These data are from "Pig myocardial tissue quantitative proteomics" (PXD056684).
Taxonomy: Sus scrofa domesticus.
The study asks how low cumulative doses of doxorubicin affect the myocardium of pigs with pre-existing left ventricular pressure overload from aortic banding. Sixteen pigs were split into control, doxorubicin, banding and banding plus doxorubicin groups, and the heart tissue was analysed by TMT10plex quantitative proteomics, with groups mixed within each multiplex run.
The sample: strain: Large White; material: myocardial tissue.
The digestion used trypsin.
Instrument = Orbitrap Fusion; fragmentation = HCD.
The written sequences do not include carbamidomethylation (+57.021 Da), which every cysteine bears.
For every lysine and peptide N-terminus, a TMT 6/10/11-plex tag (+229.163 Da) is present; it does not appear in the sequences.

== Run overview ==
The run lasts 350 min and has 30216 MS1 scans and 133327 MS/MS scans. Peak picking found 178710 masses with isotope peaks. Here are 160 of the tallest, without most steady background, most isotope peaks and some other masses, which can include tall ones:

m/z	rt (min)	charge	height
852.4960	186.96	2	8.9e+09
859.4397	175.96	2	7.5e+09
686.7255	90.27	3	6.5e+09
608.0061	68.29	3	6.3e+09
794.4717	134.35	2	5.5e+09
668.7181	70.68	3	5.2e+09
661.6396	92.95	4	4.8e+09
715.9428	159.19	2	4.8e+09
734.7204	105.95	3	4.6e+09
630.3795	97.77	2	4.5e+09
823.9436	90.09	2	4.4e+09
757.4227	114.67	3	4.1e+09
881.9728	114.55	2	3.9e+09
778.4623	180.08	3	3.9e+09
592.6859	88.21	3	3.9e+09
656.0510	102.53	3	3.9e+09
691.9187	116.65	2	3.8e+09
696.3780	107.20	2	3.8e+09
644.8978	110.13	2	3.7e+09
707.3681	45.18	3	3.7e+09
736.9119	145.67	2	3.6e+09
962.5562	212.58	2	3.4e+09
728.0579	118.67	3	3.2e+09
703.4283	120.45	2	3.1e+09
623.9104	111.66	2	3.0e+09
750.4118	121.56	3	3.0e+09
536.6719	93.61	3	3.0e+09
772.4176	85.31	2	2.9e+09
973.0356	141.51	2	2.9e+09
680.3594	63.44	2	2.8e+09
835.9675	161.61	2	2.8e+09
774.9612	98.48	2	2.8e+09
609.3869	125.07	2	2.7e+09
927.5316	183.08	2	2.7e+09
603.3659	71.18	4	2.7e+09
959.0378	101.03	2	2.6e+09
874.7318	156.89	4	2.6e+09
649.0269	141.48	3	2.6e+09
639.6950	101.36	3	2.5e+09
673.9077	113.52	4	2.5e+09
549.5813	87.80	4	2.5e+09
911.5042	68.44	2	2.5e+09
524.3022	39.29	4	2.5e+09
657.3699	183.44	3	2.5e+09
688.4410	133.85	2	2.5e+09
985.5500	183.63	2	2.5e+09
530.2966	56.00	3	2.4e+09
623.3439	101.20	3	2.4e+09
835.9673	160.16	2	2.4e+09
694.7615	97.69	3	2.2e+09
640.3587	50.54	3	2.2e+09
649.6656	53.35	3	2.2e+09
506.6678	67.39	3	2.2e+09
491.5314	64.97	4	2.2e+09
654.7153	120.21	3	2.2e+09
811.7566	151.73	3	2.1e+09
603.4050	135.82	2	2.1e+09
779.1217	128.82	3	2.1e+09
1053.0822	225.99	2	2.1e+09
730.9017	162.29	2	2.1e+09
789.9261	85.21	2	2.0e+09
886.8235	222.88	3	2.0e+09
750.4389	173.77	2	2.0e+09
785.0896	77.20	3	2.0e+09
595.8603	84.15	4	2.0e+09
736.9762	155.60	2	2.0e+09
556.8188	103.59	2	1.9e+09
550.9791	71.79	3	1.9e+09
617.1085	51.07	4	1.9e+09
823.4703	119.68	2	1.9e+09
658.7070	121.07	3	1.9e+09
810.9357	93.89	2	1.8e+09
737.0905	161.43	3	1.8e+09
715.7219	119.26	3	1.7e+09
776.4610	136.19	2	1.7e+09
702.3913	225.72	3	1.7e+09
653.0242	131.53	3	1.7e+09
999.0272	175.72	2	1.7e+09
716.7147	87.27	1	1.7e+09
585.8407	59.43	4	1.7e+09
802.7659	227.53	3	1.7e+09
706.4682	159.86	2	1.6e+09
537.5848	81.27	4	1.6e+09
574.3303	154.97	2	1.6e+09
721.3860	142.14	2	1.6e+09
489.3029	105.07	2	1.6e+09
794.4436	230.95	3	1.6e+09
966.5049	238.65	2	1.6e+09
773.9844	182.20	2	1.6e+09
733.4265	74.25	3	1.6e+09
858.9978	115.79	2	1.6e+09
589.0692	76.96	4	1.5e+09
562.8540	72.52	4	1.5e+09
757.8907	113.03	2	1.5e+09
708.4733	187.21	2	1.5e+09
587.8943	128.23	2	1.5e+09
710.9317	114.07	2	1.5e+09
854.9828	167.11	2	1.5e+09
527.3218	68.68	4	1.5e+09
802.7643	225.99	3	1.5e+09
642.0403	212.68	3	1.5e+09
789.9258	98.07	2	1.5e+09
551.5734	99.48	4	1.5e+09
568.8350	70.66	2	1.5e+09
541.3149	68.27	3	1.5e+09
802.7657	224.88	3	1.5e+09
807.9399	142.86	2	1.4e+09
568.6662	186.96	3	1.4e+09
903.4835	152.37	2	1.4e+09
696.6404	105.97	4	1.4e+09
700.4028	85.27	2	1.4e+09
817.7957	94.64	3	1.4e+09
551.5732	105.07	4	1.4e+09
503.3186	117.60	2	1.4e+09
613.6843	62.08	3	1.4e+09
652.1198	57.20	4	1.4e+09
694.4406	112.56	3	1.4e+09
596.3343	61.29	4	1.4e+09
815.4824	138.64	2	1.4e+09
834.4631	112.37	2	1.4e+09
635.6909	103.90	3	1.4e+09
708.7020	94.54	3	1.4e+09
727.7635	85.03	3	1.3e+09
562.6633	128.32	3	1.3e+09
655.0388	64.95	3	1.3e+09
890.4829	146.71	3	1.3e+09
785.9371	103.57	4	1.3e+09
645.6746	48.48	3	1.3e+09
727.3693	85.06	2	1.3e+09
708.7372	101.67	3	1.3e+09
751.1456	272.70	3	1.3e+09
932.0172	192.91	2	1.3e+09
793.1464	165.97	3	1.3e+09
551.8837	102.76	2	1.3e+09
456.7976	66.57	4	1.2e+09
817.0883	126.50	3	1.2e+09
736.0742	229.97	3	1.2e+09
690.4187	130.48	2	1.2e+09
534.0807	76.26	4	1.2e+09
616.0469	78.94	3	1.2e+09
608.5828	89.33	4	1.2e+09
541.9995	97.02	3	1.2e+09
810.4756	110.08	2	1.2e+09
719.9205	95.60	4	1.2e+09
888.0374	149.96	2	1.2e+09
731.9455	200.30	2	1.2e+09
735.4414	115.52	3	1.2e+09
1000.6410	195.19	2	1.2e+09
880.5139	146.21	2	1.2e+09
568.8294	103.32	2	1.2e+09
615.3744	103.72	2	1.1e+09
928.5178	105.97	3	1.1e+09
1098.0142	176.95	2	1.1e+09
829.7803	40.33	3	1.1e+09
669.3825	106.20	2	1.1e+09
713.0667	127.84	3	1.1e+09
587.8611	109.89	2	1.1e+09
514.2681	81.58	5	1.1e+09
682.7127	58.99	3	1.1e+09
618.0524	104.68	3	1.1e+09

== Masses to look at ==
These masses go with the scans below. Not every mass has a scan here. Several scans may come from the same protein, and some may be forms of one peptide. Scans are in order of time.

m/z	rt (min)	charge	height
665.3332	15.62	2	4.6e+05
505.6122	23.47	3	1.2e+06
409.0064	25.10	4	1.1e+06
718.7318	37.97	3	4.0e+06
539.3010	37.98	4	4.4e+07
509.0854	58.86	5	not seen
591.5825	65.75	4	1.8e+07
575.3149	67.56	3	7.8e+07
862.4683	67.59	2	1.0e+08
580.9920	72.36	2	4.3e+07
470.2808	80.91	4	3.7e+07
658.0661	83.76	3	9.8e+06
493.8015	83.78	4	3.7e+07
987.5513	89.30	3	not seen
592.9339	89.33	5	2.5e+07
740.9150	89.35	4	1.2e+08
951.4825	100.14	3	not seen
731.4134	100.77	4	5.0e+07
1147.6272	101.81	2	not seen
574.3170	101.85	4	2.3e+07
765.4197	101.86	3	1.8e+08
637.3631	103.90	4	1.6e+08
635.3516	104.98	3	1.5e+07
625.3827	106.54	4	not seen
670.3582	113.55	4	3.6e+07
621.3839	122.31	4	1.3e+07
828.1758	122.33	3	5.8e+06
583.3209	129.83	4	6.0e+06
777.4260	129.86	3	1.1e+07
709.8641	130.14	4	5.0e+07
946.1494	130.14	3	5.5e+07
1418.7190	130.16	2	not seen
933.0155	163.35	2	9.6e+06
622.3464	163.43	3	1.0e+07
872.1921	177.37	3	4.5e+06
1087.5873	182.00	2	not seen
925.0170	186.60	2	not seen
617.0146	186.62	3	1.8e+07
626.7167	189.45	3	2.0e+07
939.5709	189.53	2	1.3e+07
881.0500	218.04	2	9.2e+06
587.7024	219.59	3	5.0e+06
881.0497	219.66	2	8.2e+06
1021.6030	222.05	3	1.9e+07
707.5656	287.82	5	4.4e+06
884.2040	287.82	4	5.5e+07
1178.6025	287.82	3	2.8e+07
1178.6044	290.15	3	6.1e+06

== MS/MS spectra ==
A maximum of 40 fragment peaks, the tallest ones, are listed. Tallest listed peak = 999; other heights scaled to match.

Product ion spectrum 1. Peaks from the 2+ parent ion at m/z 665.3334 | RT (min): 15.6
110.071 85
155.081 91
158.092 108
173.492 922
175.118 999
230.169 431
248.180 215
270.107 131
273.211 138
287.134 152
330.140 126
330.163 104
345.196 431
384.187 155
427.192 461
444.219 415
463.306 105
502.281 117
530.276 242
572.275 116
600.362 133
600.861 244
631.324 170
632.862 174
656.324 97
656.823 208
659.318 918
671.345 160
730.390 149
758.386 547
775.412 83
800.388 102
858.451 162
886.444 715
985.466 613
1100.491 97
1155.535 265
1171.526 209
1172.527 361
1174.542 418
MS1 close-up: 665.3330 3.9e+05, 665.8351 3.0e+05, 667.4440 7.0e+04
Leading candidate: DGQEVQPGDR
Probability: 99%
Protein: Titin (A0A8D1CN76)
Peak labels: 175.118 y1, 659.318 b4, 886.444 b6, 985.466 y9, 758.386 b5, 427.192 y4-NH3, 345.196 b1, 230.169 intact tag, 444.219 y4, 1155.535 b9, 530.276 b3, 656.823 parent-NH3++, 631.324 a4, 858.451 a6, 671.345 y6, 730.390 a5, 270.107 internal-PGD, 330.140 y3-NH3, 502.281 a3, 572.275 y5, 158.092 y1-NH3, 800.388 y7, 656.324 parent-H2O++, 155.081 internal-PG

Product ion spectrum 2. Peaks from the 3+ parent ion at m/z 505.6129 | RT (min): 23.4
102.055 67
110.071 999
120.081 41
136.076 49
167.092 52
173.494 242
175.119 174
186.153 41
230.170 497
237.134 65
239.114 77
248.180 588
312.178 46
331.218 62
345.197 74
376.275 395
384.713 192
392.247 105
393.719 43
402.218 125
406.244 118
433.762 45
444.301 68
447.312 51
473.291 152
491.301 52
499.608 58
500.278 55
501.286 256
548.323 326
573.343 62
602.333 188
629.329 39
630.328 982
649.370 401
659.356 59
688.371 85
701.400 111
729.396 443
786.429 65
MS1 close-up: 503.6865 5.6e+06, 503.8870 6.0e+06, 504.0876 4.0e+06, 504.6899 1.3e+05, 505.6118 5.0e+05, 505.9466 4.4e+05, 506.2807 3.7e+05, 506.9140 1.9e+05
Leading candidate: DGVEVHTGDK
Probability: 99%
Protein: Titin (A0A8D1CN76)
Peak labels: 110.071 imm H, 630.328 b4, 230.170 intact tag, 729.396 b5, 649.370 y4, 376.275 y1, 548.323 y3, 501.286 b3, 384.713 y5-H2O++, 602.333 a4, 473.291 a3, 402.218 b2, 701.400 a5, 239.114 internal-HT, 345.197 b1, 102.055 imm E, 237.134 internal-VH, 786.429 y5, 499.608 parent-H2O+++, 491.301 y2, 393.719 y5++

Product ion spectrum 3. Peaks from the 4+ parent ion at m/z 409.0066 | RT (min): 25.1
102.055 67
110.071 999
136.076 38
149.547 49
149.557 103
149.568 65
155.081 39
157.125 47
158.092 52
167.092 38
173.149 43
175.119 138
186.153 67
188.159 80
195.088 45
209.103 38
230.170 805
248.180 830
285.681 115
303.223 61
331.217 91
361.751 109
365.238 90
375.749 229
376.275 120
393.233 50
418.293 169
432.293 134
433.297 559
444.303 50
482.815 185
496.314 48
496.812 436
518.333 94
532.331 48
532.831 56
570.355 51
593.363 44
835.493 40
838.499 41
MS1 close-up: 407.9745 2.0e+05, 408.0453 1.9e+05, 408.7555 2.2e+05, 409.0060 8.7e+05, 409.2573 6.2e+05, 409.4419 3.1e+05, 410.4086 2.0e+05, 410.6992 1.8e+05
Leading candidate: YKIEAHGK
Probability: 99%
Protein: Titin (A0A8D1CN76)
Peak labels: 110.071 imm H, 230.170 intact tag, 433.297 y2, 496.812 b4++, 375.749 b2++, 432.293 b3++, 376.275 y1, 285.681 y3++, 365.238 a1, 102.055 imm E, 532.831 b5++ 13C, 570.355 y3, 393.233 b1, 532.331 b5++, 195.088 internal-HG, 136.076 imm Y, 167.092 internal-HG-CO, 209.103 internal-AH

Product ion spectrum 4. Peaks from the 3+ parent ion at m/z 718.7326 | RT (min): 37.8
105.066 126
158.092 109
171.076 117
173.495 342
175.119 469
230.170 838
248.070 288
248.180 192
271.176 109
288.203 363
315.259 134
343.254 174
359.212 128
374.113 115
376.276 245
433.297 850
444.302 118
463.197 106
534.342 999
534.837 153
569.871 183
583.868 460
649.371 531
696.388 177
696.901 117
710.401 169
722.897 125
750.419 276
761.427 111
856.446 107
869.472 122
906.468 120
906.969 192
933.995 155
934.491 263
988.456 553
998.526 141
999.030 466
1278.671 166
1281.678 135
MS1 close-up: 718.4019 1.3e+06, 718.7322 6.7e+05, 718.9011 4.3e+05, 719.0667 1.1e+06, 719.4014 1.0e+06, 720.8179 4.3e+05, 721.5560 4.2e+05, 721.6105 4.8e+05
Leading candidate: ITHEKVPEESEELR
Probability: 99%
Protein: Titin (A0A8D1CN76)
Peak labels: 230.170 intact tag, 988.456 y8, 175.119 y1, 583.868 b6++, 288.203 y2, 934.491 b12++ 13C, 906.969 y13++ 13C, 343.254 b1, 710.401 b4, 933.995 b12++, 315.259 a1, 722.897 y10++, 869.472 b11++, 906.468 y13++, 444.302 b2, 271.176 y2-NH3, 158.092 y1-NH3

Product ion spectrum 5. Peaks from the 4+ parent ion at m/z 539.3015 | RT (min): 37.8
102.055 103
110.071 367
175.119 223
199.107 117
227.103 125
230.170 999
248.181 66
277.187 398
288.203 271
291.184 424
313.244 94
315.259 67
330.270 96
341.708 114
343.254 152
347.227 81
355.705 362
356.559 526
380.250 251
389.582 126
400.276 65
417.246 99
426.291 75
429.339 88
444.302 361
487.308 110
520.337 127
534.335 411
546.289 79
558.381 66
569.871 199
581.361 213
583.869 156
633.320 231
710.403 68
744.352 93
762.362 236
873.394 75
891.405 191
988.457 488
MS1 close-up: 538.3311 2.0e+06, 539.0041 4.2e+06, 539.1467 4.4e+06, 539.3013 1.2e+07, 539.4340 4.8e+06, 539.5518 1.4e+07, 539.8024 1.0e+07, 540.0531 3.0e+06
The same neutral mass as scan 4, at another charge and at about the same time. Recurring here: scan 4's b1, b2, b4, b6++, y1, y2 and y8.
Leading candidate: ITHEKVPEESEELR
Probability: 99%
Protein: Titin (A0A8D1CN76)
Peak labels: 230.170 intact tag, 356.559 b5+++, 988.457 y8, 291.184 b3++, 534.335 b5++, 110.071 imm H, 355.705 b4++, 444.302 b2, 288.203 y2, 762.362 y6, 633.320 y5, 175.119 y1, 581.361 b3, 891.405 y7, 583.869 b6++, 343.254 b1, 389.582 b6+++, 227.103 internal-PE, 199.107 internal-PE-CO, 487.308 internal-EK, 102.055 imm E, 417.246 y3, 744.352 y6-H2O, 546.289 y4, 426.291 b2-H2O, 873.394 y7-H2O, 710.403 b4, 315.259 a1

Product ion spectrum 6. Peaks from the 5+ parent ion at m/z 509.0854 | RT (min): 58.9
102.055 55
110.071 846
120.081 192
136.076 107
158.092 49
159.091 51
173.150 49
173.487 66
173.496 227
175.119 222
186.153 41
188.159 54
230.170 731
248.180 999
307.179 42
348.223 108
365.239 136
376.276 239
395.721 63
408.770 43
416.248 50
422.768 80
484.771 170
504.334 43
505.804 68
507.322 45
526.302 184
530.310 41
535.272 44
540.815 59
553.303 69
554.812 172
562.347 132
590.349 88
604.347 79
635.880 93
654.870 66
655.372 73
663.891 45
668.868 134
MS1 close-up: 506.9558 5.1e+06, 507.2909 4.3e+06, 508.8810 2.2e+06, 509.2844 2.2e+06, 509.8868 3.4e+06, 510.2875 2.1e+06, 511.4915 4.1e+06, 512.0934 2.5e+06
Leading candidate: WYKDGVEVHTGDKYR isolated at M+1
Probability: 99%
Protein: Titin (A0A8D1CN76)
Peak labels: 110.071 imm H, 230.170 intact tag, 175.119 y1, 526.302 b4++, 554.812 b5++, 484.771 y6++, 668.868 b7++, 348.223 y3++, 136.076 imm Y, 604.347 b6++, 553.303 y7++, 102.055 imm E, 159.091 imm W, 416.248 b1, 158.092 y1-NH3, 530.310 internal-KDG

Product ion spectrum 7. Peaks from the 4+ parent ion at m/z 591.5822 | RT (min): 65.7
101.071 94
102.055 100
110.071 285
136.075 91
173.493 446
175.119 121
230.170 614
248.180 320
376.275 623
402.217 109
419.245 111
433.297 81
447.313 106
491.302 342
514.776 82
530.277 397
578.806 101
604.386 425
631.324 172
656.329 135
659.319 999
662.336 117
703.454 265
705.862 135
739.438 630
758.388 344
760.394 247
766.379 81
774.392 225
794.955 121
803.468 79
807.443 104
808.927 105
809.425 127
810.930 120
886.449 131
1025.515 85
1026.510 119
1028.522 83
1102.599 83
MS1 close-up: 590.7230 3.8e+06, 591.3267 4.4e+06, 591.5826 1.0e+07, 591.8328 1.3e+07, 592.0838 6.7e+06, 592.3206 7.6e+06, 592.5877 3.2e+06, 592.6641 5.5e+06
Compared with scan 1, the neutral mass is about 1033.65 Da heavier. Shared peaks include scan 1's b3, b4, b5 and b6.
Leading candidate: DGQEVQPGDRVHIVIDK
Probability: 99%
Protein: Titin (A0A8D1CN76)
Peak labels: 659.319 b4, 739.438 y11++, 376.275 y1, 230.170 intact tag, 604.386 y3, 530.277 b3, 758.388 b5, 491.302 y2, 110.071 imm H, 703.454 y4, 774.392 b12++, 631.324 a4, 656.329 b10++, 705.862 b11++, 886.449 b6, 794.955 y12-NH3++, 662.336 internal-PGDRVH, 402.217 b2, 102.055 imm E, 101.071 imm Q, 803.468 y12++

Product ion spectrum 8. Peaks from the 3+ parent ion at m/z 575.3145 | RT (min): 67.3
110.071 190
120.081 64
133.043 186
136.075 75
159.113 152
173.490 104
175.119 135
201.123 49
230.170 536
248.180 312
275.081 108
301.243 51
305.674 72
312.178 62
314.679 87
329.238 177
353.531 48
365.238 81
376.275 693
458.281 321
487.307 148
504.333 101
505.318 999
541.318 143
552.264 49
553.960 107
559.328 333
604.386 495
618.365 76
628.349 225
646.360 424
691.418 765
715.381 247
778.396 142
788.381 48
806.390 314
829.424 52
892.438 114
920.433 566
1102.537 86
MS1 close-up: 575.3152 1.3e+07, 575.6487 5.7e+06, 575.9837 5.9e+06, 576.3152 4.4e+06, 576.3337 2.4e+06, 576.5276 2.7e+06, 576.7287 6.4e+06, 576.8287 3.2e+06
Leading candidate: VETSCNLSVEK
Probability: 99%
Protein: Titin (A0A8D1CN76)
Peak labels: 505.318 y2, 691.418 y4, 376.275 y1, 920.433 b6, 230.170 intact tag, 604.386 y3, 646.360 b4, 559.328 b3, 458.281 b2, 806.390 b5, 628.349 b4-H2O, 133.043 imm C(cam), 329.238 b1, 487.307 y2-H2O, 541.318 b3-H2O, 778.396 a5, 892.438 a6, 275.081 internal-CN, 1102.537 b8-H2O, 618.365 a4, 301.243 a1, 201.123 internal-LS, 788.381 b5-H2O

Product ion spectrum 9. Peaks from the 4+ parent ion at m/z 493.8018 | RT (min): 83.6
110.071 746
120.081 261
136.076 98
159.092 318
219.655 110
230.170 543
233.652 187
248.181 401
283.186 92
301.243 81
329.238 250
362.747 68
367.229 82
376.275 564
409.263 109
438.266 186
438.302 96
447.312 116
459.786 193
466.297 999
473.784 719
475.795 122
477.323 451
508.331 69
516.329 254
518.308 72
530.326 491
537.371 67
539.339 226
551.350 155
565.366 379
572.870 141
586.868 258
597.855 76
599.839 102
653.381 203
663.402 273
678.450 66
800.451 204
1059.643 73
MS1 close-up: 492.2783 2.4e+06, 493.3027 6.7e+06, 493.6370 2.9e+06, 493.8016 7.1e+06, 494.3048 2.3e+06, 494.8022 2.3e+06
Leading candidate: TKEELLHWTK
Probability: 99%
Protein: Titin (A0A8D1CN76)
Peak labels: 110.071 imm H, 473.784 b4++, 376.275 y1, 230.170 intact tag, 530.326 b5++, 477.323 y2, 159.092 imm W, 663.402 y3, 586.868 b6++, 409.263 b3++, 1059.643 b5

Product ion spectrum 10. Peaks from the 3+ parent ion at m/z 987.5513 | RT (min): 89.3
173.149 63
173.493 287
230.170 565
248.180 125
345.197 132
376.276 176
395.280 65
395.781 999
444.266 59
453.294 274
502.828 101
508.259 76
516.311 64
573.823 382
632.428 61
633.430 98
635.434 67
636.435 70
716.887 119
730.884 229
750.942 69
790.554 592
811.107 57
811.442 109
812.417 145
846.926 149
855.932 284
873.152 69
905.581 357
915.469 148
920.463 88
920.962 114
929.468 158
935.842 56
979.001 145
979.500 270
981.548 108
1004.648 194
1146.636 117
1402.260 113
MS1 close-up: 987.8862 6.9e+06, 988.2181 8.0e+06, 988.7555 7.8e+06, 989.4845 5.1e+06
Leading candidate: DVTKEDQGEYSFVVDGKK
Probability: 99%
Protein: Titin (A0A8D1CN76)
Peak labels: 395.781 y3++, 790.554 y3, 230.170 intact tag, 573.823 b6++, 905.581 y4, 855.932 b11++, 453.294 y4++, 979.500 b13++ 13C, 730.884 b9++, 1004.648 y5, 376.276 y1, 929.468 b12++, 846.926 b11-H2O++, 979.001 b13++, 812.417 b10++, 345.197 b1, 1146.636 b6, 920.962 b12-H2O++ 13C, 981.548 parent-H2O+++, 502.828 y5++, 920.463 b12-H2O++, 750.942 y9++, 516.311 b5++, 444.266 b2

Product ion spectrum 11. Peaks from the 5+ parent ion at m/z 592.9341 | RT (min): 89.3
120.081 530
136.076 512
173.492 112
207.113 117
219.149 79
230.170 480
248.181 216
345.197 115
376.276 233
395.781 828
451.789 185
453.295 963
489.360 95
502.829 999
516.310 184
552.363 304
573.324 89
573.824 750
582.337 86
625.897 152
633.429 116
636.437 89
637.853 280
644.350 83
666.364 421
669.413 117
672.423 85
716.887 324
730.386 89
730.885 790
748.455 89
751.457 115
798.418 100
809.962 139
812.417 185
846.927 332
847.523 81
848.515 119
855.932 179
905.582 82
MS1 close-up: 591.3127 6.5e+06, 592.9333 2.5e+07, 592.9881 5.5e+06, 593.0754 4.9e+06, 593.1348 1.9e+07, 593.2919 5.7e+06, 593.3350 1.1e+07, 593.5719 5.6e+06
Same neutral mass as scan 10, in a different charge state and at about the same time. Recurring here: that scan's b9++, b10++, b11++, y1, y3++, y4, y4++ and y5++.
Leading candidate: DVTKEDQGEYSFVVDGKK
Probability: 99%
Protein: Titin (A0A8D1CN76)
Peak labels: 502.829 y5++, 453.295 y4++, 395.781 y3++, 730.885 b9++, 573.824 b6++, 120.081 imm F, 136.076 imm Y, 230.170 intact tag, 666.364 b8++, 846.927 b11-H2O++, 552.363 y6++, 637.853 b7++, 376.276 y1, 451.789 b4++, 812.417 b10++, 516.310 b5++, 855.932 b11++, 625.897 y7++, 669.413 y8++, 345.197 b1, 905.582 y4

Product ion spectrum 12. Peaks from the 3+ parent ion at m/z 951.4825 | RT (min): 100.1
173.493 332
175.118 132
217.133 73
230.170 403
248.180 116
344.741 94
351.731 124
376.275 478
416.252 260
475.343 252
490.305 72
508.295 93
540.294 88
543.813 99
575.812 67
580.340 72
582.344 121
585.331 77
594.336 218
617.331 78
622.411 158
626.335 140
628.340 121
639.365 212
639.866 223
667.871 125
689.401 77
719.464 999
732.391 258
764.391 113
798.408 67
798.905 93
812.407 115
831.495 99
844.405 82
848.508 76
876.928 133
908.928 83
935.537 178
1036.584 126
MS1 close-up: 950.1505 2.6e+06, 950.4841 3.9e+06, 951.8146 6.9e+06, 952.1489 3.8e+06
Leading candidate: EKDTM[Oxidation]ATFECETSEPFVK
Probability: 99%
Protein: Titin (A0A8D1CN76)
Peak labels: 719.464 y4, 376.275 y1, 230.170 intact tag, 416.252 b3++, 475.343 y2, 935.537 y6, 622.411 y3, 626.335 b7++, 1036.584 y7, 764.391 b9++, 831.495 b3, 540.294 b5++, 908.928 b11++, 844.405 b10++, 617.331 b7-H2O++, 848.508 y5, 575.812 b6++

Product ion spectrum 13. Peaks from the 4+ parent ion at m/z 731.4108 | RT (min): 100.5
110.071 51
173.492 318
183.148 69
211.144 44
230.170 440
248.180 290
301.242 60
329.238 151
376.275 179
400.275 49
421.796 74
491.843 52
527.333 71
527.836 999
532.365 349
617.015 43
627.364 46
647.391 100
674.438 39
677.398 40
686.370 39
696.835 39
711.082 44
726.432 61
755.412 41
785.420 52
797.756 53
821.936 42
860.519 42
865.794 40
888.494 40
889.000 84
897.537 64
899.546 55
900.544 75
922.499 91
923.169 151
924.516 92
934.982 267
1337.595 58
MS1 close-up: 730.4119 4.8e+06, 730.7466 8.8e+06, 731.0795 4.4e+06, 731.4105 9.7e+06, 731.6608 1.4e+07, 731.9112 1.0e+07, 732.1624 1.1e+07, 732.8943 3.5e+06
Leading candidate: VVGKPDPECEWYKN[Deamidated]GVK
Probability: 99%
Protein: Titin (A0A8D1CN76)
Peak labels: 527.836 b6++, 230.170 intact tag, 532.365 y3, 934.982 y11++, 376.275 y1, 329.238 b1, 647.391 y4, 421.796 b4++, 301.242 a1, 797.756 b14+++, 785.420 b10++, 627.364 internal-GKPD, 821.936 y9++, 677.398 y7++

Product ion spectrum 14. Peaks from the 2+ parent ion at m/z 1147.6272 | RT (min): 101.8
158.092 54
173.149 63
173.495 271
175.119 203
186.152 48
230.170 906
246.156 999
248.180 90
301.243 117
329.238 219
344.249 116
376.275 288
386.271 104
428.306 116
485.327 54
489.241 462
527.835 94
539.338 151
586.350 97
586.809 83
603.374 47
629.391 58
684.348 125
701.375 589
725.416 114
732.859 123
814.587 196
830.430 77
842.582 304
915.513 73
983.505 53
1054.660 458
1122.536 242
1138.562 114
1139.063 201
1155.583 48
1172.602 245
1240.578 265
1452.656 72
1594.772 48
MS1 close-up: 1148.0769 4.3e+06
Relative to scan 13, the neutral mass is about 628.37 Da lighter. Shared peaks include scan 13's b1, b6++ and y1.
Leading candidate: VVGKPDPECEWYK
Probability: 99%
Protein: Titin (A0A8D1CN76)
Peak labels: 230.170 intact tag, 1054.660 b6, 842.582 b4, 376.275 y1, 1240.578 y7, 329.238 b1, 814.587 a4, 539.338 y2, 301.243 a1, 428.306 b2, 725.416 y3, 527.835 b6++, 1452.656 y9, 485.327 b3, 983.505 y12++

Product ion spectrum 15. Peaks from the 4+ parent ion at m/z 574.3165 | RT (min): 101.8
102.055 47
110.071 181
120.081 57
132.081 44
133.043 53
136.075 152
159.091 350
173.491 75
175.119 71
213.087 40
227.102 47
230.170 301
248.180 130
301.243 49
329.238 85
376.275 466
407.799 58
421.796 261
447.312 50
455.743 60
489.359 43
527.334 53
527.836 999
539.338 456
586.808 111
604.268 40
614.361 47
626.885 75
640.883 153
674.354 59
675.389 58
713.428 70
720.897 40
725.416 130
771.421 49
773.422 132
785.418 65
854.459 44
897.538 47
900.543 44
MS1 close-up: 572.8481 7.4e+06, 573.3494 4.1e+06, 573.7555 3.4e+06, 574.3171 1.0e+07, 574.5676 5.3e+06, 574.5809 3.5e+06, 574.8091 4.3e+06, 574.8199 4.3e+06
Same neutral mass as scan 14, in a different charge state and at about the same time. The peaks in common include that scan's b1, b6++, y1, y2 and y3.
Leading candidate: VVGKPDPECEWYK
Probability: 99%
Protein: Titin (A0A8D1CN76)
Peak labels: 527.836 b6++, 376.275 y1, 539.338 y2, 159.091 imm W, 230.170 intact tag, 421.796 b4++, 640.883 b8++, 136.075 imm Y, 725.416 y3, 329.238 b1, 785.418 b10++, 133.043 imm C(cam), 301.243 a1, 227.102 internal-PE, 102.055 imm E, 854.459 y4, 720.897 b9++, 213.087 internal-PD

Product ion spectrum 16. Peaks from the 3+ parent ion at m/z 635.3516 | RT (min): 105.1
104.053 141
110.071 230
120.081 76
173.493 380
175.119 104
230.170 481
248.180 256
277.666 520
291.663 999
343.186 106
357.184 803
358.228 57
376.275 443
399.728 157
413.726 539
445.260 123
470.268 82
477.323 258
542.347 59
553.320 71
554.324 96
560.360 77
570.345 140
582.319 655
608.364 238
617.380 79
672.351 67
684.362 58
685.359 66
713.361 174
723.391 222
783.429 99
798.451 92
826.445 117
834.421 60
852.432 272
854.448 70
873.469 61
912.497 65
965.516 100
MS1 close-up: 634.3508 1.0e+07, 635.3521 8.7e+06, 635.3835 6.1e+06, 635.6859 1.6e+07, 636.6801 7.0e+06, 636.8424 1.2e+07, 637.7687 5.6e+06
Leading candidate: QSHMLLIEDMTK
Probability: 99%
Protein: Titin (A0A8D1CN76)
Peak labels: 291.663 b3++, 357.184 b4++, 582.319 b3, 413.726 b5++, 230.170 intact tag, 376.275 y1, 852.432 y5, 477.323 y2, 608.364 y3, 110.071 imm H, 723.391 y4, 713.361 b4, 104.053 imm M, 445.260 b2, 826.445 b5, 965.516 y6, 554.324 a3, 470.268 b6++, 834.421 y5-H2O, 358.228 b1
Further peaks fit a co-eluting peptide: SPGVIDNPLVMHQLR (3+), giving 175.119 y1, 553.320 y4, 570.345 b4, 684.362 y5, 783.429 y6, 798.451 b6, 912.497 b7

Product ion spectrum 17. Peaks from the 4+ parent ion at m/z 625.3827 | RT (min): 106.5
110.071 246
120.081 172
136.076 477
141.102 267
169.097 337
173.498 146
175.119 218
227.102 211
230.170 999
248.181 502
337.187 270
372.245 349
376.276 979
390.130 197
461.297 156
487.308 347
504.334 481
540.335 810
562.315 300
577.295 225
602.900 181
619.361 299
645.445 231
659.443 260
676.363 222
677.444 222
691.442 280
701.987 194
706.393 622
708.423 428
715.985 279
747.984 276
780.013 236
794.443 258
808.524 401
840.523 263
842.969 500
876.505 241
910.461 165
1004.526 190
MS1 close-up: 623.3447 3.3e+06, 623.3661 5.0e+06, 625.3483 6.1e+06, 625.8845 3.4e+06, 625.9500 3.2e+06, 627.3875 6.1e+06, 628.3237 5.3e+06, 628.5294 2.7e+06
Leading candidate: M[Oxidation]KPRPIAILQGLSDQK
Probability: 99%
Protein: Titin (A0A8D1CN76)
Peak labels: 230.170 intact tag, 376.276 y1, 706.393 y4, 504.334 y2, 708.423 b15+++, 487.308 y2-NH3, 619.361 y3, 691.442 b8++, 747.984 b9++, 840.523 b11++, 876.505 y6, 461.297 b8+++

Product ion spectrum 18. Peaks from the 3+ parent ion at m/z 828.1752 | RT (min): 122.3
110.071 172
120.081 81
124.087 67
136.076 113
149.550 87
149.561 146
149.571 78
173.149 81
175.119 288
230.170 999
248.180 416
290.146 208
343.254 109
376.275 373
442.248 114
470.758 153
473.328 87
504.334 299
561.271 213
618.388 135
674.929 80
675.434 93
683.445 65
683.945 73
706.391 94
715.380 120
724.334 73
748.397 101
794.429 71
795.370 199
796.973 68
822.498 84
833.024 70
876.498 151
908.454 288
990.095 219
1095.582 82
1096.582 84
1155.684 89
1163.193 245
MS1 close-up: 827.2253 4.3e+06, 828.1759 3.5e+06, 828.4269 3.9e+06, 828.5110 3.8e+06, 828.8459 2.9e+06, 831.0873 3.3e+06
Against scan 17, the neutral mass is about 16.00 Da lighter. Recurring here: that scan's y1, y2, y4 and y6. Moved by the same mass, divided by the ion's charge: that scan's b8++ to 683.445.
Leading candidate: MKPRPIAILQGLSDQK
Probability: 90%
Protein: Titin (A0A8D1CN76)
Peak labels: 230.170 intact tag, 376.275 y1, 504.334 y2, 990.095 b14++, 876.498 y6, 618.388 b7-NH3++, 706.391 y4, 675.434 b8-NH3++ 13C, 822.498 parent-NH3+++, 674.929 b8-NH3++, 683.945 b8++ 13C, 683.445 b8++
Further peaks fit a co-eluting peptide: SEDYALPVYVDR (2+), giving 175.119 y1, 290.146 y2, 561.271 b3, 724.334 b4, 748.397 y6, 795.370 b5, 908.454 b6, 1095.582 y9

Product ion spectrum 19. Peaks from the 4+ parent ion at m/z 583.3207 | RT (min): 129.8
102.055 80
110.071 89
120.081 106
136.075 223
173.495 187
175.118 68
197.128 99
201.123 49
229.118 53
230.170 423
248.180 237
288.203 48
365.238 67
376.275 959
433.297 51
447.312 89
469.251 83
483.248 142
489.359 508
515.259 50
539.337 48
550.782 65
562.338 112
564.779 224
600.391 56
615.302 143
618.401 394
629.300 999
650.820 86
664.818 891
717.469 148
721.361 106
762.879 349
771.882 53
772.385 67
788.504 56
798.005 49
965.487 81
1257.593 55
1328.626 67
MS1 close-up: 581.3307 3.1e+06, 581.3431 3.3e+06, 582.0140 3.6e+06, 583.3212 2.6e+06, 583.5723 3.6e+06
Leading candidate: RTEEGYYEAITAVELK
Probability: 99%
Protein: Titin (A0A8D1CN76)
Peak labels: 629.300 b8++, 376.275 y1, 664.818 b9++, 489.359 y2, 230.170 intact tag, 618.401 y3, 762.879 b11-H2O++, 564.779 b7++, 136.075 imm Y, 717.469 y4, 483.248 b6++, 721.361 b10++, 965.487 b6, 102.055 imm E, 1328.626 b9, 772.385 b11++ 13C, 788.504 y5, 600.391 y3-H2O, 1257.593 b8, 771.882 b11++, 229.118 internal-VE, 201.123 internal-VE-CO

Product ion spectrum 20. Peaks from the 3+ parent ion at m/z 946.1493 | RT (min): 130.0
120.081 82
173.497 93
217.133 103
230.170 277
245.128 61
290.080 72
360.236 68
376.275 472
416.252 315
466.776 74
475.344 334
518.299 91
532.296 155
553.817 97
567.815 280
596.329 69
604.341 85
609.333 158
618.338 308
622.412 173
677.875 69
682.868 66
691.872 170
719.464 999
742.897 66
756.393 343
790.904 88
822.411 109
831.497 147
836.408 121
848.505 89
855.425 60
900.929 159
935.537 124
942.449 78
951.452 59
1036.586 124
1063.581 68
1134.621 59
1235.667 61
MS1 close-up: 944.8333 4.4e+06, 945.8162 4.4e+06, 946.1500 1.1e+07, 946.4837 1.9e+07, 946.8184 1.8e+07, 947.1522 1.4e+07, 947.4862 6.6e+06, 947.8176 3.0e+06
Against scan 12, the neutral mass is about 16.00 Da lighter. The peaks in common include that scan's b3++, y1, y2, y3, y4, y5, y6 and y7. Shifted by that mass, divided by the ion's charge: scan 12's b5++ to 532.296, b6++ to 567.815, b7++ to 618.338, b9++ to 756.393, b10++ to 836.408.
Leading candidate: EKDTMATFECETSEPFVK
Probability: 98%
Protein: Titin (A0A8D1CN76)
Peak labels: 719.464 y4, 376.275 y1, 756.393 b9++, 475.344 y2, 416.252 b3++, 618.338 b7++, 567.815 b6++, 230.170 intact tag, 622.412 y3, 691.872 b8++, 900.929 b11++, 609.333 b7-H2O++, 532.296 b5++, 831.497 b3, 935.537 y6, 1036.586 y7, 836.408 b10++, 217.133 internal-PF-CO, 848.505 y5, 120.081 imm F, 942.449 b12-H2O++, 466.776 b4++, 290.080 internal-EC, 360.236 y4++, 1063.581 b5, 682.868 b8-H2O++, 245.128 internal-PF, 1235.667 b7, 951.452 b12++, 1134.621 b6

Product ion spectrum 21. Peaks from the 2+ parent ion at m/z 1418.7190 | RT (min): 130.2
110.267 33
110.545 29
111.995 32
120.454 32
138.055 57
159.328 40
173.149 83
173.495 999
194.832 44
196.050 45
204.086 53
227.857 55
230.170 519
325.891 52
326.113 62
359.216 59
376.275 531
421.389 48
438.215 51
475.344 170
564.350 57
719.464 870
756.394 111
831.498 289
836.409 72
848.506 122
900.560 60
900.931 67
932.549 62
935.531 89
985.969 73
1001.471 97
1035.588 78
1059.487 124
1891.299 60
The same neutral mass as scan 20, at another charge and at about the same time. The peaks in common include scan 20's b9++, b10++, b11++, y1, y2, y4, y5 and y6.
Leading candidate: EKDTMATFECETSEPFVK
Probability: 99%
Protein: Titin (A0A8D1CN76)
Peak labels: 719.464 y4, 376.275 y1, 230.170 intact tag, 831.498 b3, 475.344 y2, 1059.487 b14++, 848.506 y5, 756.394 b9++, 935.531 y6, 985.969 b13-H2O++, 836.409 b10++, 900.931 b11++, 932.549 b4, 359.216 b1

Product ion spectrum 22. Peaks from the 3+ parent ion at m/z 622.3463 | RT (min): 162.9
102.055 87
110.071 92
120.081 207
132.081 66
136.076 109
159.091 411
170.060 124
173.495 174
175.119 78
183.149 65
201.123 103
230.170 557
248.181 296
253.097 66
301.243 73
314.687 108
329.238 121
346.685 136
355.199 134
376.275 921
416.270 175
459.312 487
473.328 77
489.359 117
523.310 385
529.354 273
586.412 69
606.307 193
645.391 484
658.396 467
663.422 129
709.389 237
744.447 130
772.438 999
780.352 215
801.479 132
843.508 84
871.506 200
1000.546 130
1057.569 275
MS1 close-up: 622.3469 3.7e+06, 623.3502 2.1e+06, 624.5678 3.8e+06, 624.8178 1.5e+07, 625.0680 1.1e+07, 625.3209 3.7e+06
Leading candidate: VSLENVEGVWM[Oxidation]K
Probability: 99%
Protein: Titin (A0A8D1CN76)
Peak labels: 772.438 b5, 376.275 y1, 230.170 intact tag, 459.312 y2-CH4SO, 645.391 y3-CH4SO, 658.396 b4, 159.091 imm W, 523.310 y2, 1057.569 b8, 529.354 b3, 709.389 y3, 871.506 b6, 416.270 b2, 346.685 y3-NH3++, 355.199 y3++, 801.479 y5-CH4SO, 744.447 a5, 1000.546 b7, 329.238 b1, 201.123 internal-SL, 102.055 imm E, 843.508 a6, 301.243 a1

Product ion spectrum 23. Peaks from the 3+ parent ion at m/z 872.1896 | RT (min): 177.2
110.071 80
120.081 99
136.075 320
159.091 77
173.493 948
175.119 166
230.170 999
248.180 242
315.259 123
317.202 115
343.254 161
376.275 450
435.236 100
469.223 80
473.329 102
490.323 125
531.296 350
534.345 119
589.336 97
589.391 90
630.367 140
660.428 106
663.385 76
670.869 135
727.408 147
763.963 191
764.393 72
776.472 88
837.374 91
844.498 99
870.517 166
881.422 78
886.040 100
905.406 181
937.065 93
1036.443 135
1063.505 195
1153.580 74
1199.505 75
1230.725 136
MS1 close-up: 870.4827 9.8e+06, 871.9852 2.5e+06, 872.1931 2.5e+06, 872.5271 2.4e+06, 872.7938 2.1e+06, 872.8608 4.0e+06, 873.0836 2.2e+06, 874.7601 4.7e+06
Leading candidate: SVDVITPLKDVNVIEGTK
Probability: 99%
Protein: Titin (A0A8D1CN76)
Peak labels: 230.170 intact tag, 376.275 y1, 531.296 b3, 763.963 b10++, 870.517 b12++, 630.367 b4, 534.345 y3, 317.202 b1, 886.040 y12++, 844.498 b6, 776.472 y5, 663.385 y4

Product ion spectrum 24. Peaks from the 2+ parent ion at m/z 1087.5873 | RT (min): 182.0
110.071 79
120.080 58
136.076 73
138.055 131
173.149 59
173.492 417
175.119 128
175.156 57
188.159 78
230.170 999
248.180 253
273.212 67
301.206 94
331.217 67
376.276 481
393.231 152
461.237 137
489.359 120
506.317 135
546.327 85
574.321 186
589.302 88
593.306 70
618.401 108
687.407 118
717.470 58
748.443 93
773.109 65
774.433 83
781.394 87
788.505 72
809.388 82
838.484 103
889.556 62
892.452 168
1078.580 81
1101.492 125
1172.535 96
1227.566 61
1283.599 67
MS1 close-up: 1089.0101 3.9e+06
Compared with scan 19, the neutral mass is about 156.09 Da lighter. Shared peaks include scan 19's y1, y2, y3, y4 and y5. Moved by the same mass: that scan's b6 to 809.388 (b5 here), b8 to 1101.492 (b7 here), b9 to 1172.535 (b8 here).
Leading candidate: TEEGYYEAITAVELK
Probability: 99%
Protein: Titin (A0A8D1CN76)
Peak labels: 230.170 intact tag, 376.276 y1, 1101.492 b7, 489.359 y2, 618.401 y3, 1172.535 b8, 589.302 b3, 781.394 a5, 809.388 b5, 1078.580 parent-H2O++, 136.076 imm Y, 788.505 y5, 331.217 b1, 889.556 y6, 717.470 y4

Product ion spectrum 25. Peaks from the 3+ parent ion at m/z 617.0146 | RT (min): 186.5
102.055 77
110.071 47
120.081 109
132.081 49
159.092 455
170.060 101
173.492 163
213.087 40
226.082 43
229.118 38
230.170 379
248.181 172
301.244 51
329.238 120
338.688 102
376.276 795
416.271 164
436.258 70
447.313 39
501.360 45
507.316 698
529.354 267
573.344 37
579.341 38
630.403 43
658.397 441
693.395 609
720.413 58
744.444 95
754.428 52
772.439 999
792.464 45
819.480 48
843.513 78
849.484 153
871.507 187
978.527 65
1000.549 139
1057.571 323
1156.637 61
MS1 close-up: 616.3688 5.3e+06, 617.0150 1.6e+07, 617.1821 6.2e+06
Compared with scan 22, this peptide measures about 16.00 Da lighter. The peaks in common include that scan's b2, b3, b4, b5, b6, b7, b8 and y1. Shifted by that mass: that scan's y2 to 507.316, y3 to 693.395.
Leading candidate: VSLENVEGVWMK
Probability: 99%
Protein: Titin (A0A8D1CN76)
Peak labels: 772.439 b5, 376.276 y1, 507.316 y2, 693.395 y3, 159.092 imm W, 658.397 b4, 230.170 intact tag, 1057.571 b8, 529.354 b3, 871.507 b6, 416.271 b2, 849.484 y5, 1000.549 b7, 329.238 b1, 338.688 y3-NH3++, 744.444 a5, 843.513 a6, 102.055 imm E, 978.527 y6, 1156.637 b9, 754.428 b5-H2O, 301.244 a1, 501.360 a3, 792.464 y4, 630.403 a4, 229.118 internal-VE

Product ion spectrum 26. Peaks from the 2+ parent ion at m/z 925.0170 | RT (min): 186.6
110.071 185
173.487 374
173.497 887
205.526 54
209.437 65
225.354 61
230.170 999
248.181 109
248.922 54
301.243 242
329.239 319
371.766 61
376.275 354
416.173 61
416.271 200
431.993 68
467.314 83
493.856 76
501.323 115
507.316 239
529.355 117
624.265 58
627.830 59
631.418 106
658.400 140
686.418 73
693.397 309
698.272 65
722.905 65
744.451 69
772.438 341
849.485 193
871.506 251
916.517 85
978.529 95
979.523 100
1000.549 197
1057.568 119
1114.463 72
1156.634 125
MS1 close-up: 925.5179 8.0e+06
Same neutral mass as scan 25, in a different charge state and at about the same time. Shared peaks include scan 25's b7, b8, b9, y1, y2, y3, y5 and y6.
Leading candidate: VSLENVEGVWMK
Probability: 99%
Protein: Titin (A0A8D1CN76)
Peak labels: 230.170 intact tag, 376.275 y1, 772.438 b5, 329.239 b1, 693.397 y3, 871.506 b6, 301.243 a1, 507.316 y2, 416.271 b2, 1000.549 b7, 849.485 y5, 658.400 b4, 1156.634 b9, 1057.568 b8, 529.355 b3, 978.529 y6

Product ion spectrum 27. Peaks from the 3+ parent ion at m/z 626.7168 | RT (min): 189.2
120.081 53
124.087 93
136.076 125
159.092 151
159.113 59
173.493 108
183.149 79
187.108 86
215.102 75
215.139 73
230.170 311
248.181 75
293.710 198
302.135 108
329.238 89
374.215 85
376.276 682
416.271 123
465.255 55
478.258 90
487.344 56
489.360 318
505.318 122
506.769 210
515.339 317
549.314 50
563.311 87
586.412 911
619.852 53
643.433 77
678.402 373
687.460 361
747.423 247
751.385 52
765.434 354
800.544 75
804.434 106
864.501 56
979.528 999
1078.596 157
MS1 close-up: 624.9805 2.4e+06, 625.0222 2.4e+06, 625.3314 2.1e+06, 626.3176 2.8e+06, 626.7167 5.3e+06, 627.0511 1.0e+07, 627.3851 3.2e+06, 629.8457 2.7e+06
Leading candidate: VSVYSVDVITPLK
Probability: 99%
Protein: Titin (A0A8D1CN76)
Peak labels: 979.528 b7, 586.412 y3, 376.276 y1, 678.402 b4, 687.460 y4, 765.434 b5, 489.360 y2, 515.339 b3, 230.170 intact tag, 747.423 b5-H2O, 293.710 y3++, 1078.596 b8, 136.076 imm Y, 416.271 b2, 302.135 internal-SVD, 329.238 b1, 187.108 internal-SV, 215.102 internal-VD, 800.544 y5, 215.139 internal-IT, 159.113 internal-SV-CO, 864.501 b6, 487.344 a3

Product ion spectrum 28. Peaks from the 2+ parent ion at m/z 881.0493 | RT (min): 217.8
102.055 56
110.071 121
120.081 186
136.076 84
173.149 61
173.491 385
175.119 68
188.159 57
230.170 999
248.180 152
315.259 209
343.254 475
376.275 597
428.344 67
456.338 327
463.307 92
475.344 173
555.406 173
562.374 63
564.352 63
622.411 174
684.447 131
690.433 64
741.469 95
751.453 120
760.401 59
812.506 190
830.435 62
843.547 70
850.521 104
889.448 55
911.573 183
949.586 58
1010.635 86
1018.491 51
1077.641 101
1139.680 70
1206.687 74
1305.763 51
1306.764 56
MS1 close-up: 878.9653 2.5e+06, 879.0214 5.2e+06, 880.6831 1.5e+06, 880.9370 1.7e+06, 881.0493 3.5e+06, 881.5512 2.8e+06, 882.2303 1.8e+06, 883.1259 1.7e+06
Leading candidate: LIVEGAVVEFVK
Probability: 99%
Protein: Titin (A0A8D1CN76)
Peak labels: 230.170 intact tag, 376.275 y1, 343.254 b1, 456.338 b2, 315.259 a1, 812.506 b6, 120.081 imm F, 911.573 b7, 622.411 y3, 475.344 y2, 555.406 b3, 684.447 b4, 751.453 y4, 850.521 y5, 1077.641 y8, 741.469 b5, 1010.635 b8, 1206.687 y9, 1139.680 b9, 428.344 a2, 949.586 y6, 102.055 imm E, 1306.764 y10 13C, 1305.763 y10

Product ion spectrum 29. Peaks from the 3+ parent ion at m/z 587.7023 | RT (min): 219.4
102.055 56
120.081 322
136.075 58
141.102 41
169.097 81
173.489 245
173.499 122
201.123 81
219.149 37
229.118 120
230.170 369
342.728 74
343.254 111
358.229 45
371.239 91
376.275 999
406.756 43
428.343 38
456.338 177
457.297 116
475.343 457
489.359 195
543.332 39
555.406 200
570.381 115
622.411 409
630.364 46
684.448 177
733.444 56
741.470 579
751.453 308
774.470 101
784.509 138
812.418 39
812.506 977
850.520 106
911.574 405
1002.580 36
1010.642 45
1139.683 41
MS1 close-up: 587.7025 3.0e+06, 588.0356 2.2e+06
The same neutral mass as scan 28, in a different charge state, but 2 min later. The peaks in common include that scan's b7, b8, b9, y1, y2, y3, y4 and y5.
Leading candidate: LIVEGAVVEFVK
Probability: 99%
Protein: Titin (A0A8D1CN76)
Peak labels: 376.275 y1, 812.506 b6, 741.470 b5, 475.343 y2, 622.411 y3, 911.574 b7, 230.170 intact tag, 120.081 imm F, 751.453 y4, 555.406 b3, 684.448 b4, 456.338 b2, 784.509 a6, 229.118 internal-VE, 343.254 b1, 850.520 y5, 201.123 internal-VE-CO, 733.444 y4-H2O, 102.055 imm E, 1010.642 b8, 1139.683 b9, 428.343 a2

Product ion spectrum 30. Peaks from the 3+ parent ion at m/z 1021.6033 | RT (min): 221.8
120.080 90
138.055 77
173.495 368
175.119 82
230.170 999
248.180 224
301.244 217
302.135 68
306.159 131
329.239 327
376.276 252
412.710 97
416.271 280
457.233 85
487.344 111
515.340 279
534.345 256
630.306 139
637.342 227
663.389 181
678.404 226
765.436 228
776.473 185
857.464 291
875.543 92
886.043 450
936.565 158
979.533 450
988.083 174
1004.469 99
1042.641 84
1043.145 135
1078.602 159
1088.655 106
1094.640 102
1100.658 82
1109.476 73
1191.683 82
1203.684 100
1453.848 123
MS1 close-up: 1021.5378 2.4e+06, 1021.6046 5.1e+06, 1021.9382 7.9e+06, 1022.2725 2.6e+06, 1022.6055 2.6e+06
Against scan 23, the neutral mass is about 448.24 Da heavier. Recurring here: scan 23's y1, y3, y4, y5 and y12++. Shifted by that mass, divided by the ion's charge: that scan's b1 to 765.436 (b5 here), b3 to 979.533 (b7 here), b4 to 1078.602 (b8 here), b10++ to 988.083 (b14++ here), b12++ to 1094.640 (b16++ here).
Leading candidate: VSVYSVDVITPLKDVNVIEGTK
Probability: 99%
Protein: Titin (A0A8D1CN76)
Peak labels: 230.170 intact tag, 886.043 y12++, 979.533 b7, 329.239 b1, 416.271 b2, 515.340 b3, 534.345 y3, 376.276 y1, 765.436 b5, 678.404 b4, 301.244 a1, 776.473 y5, 663.389 y4, 988.083 b14++, 1078.602 b8, 936.565 y13++, 1043.145 y15++ 13C, 487.344 a3, 1088.655 y8, 1094.640 b16++, 1203.684 y9, 875.543 y6, 1042.641 y15++, 1191.683 b9, 302.135 internal-SVD

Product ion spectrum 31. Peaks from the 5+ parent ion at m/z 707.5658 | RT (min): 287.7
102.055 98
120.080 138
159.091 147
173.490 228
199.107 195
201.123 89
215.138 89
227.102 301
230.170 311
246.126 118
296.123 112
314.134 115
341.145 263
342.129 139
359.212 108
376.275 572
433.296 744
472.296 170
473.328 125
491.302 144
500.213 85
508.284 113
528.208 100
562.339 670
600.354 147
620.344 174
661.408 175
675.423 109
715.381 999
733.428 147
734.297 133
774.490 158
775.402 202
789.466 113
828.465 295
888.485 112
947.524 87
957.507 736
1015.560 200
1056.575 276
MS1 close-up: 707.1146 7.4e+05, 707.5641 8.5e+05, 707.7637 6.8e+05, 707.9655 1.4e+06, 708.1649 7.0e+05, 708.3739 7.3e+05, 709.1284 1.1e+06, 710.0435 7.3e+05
Leading candidate: ELQDIEVPESFSGELECIITPENIEGK
Probability: 99%
Protein: Titin (A0A8D1CN76)
Peak labels: 715.381 b4, 433.296 y2, 957.507 b6, 562.339 y3, 376.275 y1, 230.170 intact tag, 227.102 internal-PE, 828.465 b5, 1056.575 b7, 341.145 internal-PEN, 1015.560 y7, 199.107 internal-TP, 472.296 b2, 600.354 b3, 120.080 imm F, 314.134 internal-PES, 789.466 y5, 508.284 y7++, 296.123 internal-PES-H2O, 675.423 y4, 359.212 b1, 102.055 imm E, 215.138 internal-IT

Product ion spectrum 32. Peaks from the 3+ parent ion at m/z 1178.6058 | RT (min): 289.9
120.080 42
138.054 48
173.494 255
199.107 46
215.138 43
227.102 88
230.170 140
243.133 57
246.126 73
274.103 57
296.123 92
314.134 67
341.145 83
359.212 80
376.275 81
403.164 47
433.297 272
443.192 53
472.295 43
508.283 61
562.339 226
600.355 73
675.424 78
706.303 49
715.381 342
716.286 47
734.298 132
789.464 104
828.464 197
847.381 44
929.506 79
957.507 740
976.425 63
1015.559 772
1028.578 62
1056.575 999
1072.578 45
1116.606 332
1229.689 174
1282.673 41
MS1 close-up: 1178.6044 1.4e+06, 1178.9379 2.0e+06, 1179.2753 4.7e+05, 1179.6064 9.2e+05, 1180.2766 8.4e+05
Same neutral mass as scan 31, at another charge, but 2 min later. Shared peaks include that scan's b7, y1, y2, y3, y4, y5, y7 and y7++.
Leading candidate: ELQDIEVPESFSGELECIITPENIEGK
Probability: 99%
Protein: Titin (A0A8D1CN76)
Peak labels: 1056.575 b7, 1015.559 y7, 957.507 b6, 715.381 b4, 1116.606 y8, 433.297 y2, 562.339 y3, 828.464 b5, 1229.689 y9, 230.170 intact tag, 789.464 y5, 296.123 internal-PES-H2O, 227.102 internal-PE, 341.145 internal-PEN, 376.275 y1, 359.212 b1, 929.506 a6, 675.424 y4, 600.355 b3, 314.134 internal-PES, 1028.578 a7, 508.283 y7++, 243.133 internal-IE, 274.103 internal-SGE, 403.164 internal-LEC, 199.107 internal-TP, 215.138 internal-IT, 472.295 b2, 120.080 imm F, 1282.673 b9

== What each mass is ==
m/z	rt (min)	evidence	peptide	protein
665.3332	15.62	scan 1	DGQEVQPGDR	Titin (A0A8D1CN76)
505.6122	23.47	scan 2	DGVEVHTGDK	Titin (A0A8D1CN76)
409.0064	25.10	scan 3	YKIEAHGK	Titin (A0A8D1CN76)
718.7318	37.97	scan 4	ITHEKVPEESEELR	Titin (A0A8D1CN76)
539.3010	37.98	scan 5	ITHEKVPEESEELR	Titin (A0A8D1CN76)
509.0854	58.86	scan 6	WYKDGVEVHTGDKYR isolated at M+1	Titin (A0A8D1CN76)
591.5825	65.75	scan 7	DGQEVQPGDRVHIVIDK	Titin (A0A8D1CN76)
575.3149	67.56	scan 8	VETSCNLSVEK	Titin (A0A8D1CN76)
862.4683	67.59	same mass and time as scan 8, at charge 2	VETSCNLSVEK	Titin (A0A8D1CN76)
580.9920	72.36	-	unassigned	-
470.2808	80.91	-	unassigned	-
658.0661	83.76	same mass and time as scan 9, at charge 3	TKEELLHWTK	Titin (A0A8D1CN76)
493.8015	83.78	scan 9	TKEELLHWTK	Titin (A0A8D1CN76)
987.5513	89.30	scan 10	DVTKEDQGEYSFVVDGKK	Titin (A0A8D1CN76)
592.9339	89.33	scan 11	DVTKEDQGEYSFVVDGKK	Titin (A0A8D1CN76)
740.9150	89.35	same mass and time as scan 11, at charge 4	DVTKEDQGEYSFVVDGKK	Titin (A0A8D1CN76)
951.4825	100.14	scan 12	EKDTM[Oxidation]ATFECETSEPFVK	Titin (A0A8D1CN76)
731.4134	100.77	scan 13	VVGKPDPECEWYKN[Deamidated]GVK	Titin (A0A8D1CN76)
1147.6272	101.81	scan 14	VVGKPDPECEWYK	Titin (A0A8D1CN76)
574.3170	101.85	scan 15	VVGKPDPECEWYK	Titin (A0A8D1CN76)
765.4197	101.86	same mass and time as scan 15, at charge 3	VVGKPDPECEWYK	Titin (A0A8D1CN76)
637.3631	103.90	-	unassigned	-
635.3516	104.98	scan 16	QSHMLLIEDMTK	Titin (A0A8D1CN76)
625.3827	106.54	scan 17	M[Oxidation]KPRPIAILQGLSDQK	Titin (A0A8D1CN76)
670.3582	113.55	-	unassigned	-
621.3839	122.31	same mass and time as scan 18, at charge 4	MKPRPIAILQGLSDQK	Titin (A0A8D1CN76)
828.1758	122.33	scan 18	MKPRPIAILQGLSDQK	Titin (A0A8D1CN76)
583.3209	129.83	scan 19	RTEEGYYEAITAVELK	Titin (A0A8D1CN76)
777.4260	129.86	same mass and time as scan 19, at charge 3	RTEEGYYEAITAVELK	Titin (A0A8D1CN76)
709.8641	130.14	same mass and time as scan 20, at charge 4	EKDTMATFECETSEPFVK	Titin (A0A8D1CN76)
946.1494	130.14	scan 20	EKDTMATFECETSEPFVK	Titin (A0A8D1CN76)
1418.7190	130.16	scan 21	EKDTMATFECETSEPFVK	Titin (A0A8D1CN76)
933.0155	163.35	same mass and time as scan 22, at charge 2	VSLENVEGVWM[Oxidation]K	Titin (A0A8D1CN76)
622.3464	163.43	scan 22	VSLENVEGVWM[Oxidation]K	Titin (A0A8D1CN76)
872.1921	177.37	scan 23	SVDVITPLKDVNVIEGTK	Titin (A0A8D1CN76)
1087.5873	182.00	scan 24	TEEGYYEAITAVELK	Titin (A0A8D1CN76)
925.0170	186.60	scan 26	VSLENVEGVWMK	Titin (A0A8D1CN76)
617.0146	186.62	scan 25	VSLENVEGVWMK	Titin (A0A8D1CN76)
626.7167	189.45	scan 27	VSVYSVDVITPLK	Titin (A0A8D1CN76)
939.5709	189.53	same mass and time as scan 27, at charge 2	VSVYSVDVITPLK	Titin (A0A8D1CN76)
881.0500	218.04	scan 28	LIVEGAVVEFVK	Titin (A0A8D1CN76)
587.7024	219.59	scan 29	LIVEGAVVEFVK	Titin (A0A8D1CN76)
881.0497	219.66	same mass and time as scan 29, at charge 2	LIVEGAVVEFVK	Titin (A0A8D1CN76)
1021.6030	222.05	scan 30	VSVYSVDVITPLKDVNVIEGTK	Titin (A0A8D1CN76)
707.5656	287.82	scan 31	ELQDIEVPESFSGELECIITPENIEGK	Titin (A0A8D1CN76)
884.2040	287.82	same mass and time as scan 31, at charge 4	ELQDIEVPESFSGELECIITPENIEGK	Titin (A0A8D1CN76)
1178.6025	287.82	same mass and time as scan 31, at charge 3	ELQDIEVPESFSGELECIITPENIEGK	Titin (A0A8D1CN76)
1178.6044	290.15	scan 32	ELQDIEVPESFSGELECIITPENIEGK	Titin (A0A8D1CN76)

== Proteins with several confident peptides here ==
- Scans 1, 2, 3, 4, 5, 6, 7, 8, 9, 10, 11, 12, 13, 14, 15, 16, 17, 18, 19, 20, 21, 22, 23, 24, 25, 26, 27, 28, 29, 30, 31 and 32: 22 peptides of Titin (A0A8D1CN76). These scans cover residues 1924-1937, 1943-1958, 1973-1982, 2040-2056, 2126-2143, 2146-2160, 2199-2237, 2266-2283, 2290-2305, 2318-2358, 2379-2400, 2461-2471 and 2517-2524 of its 27023 residues.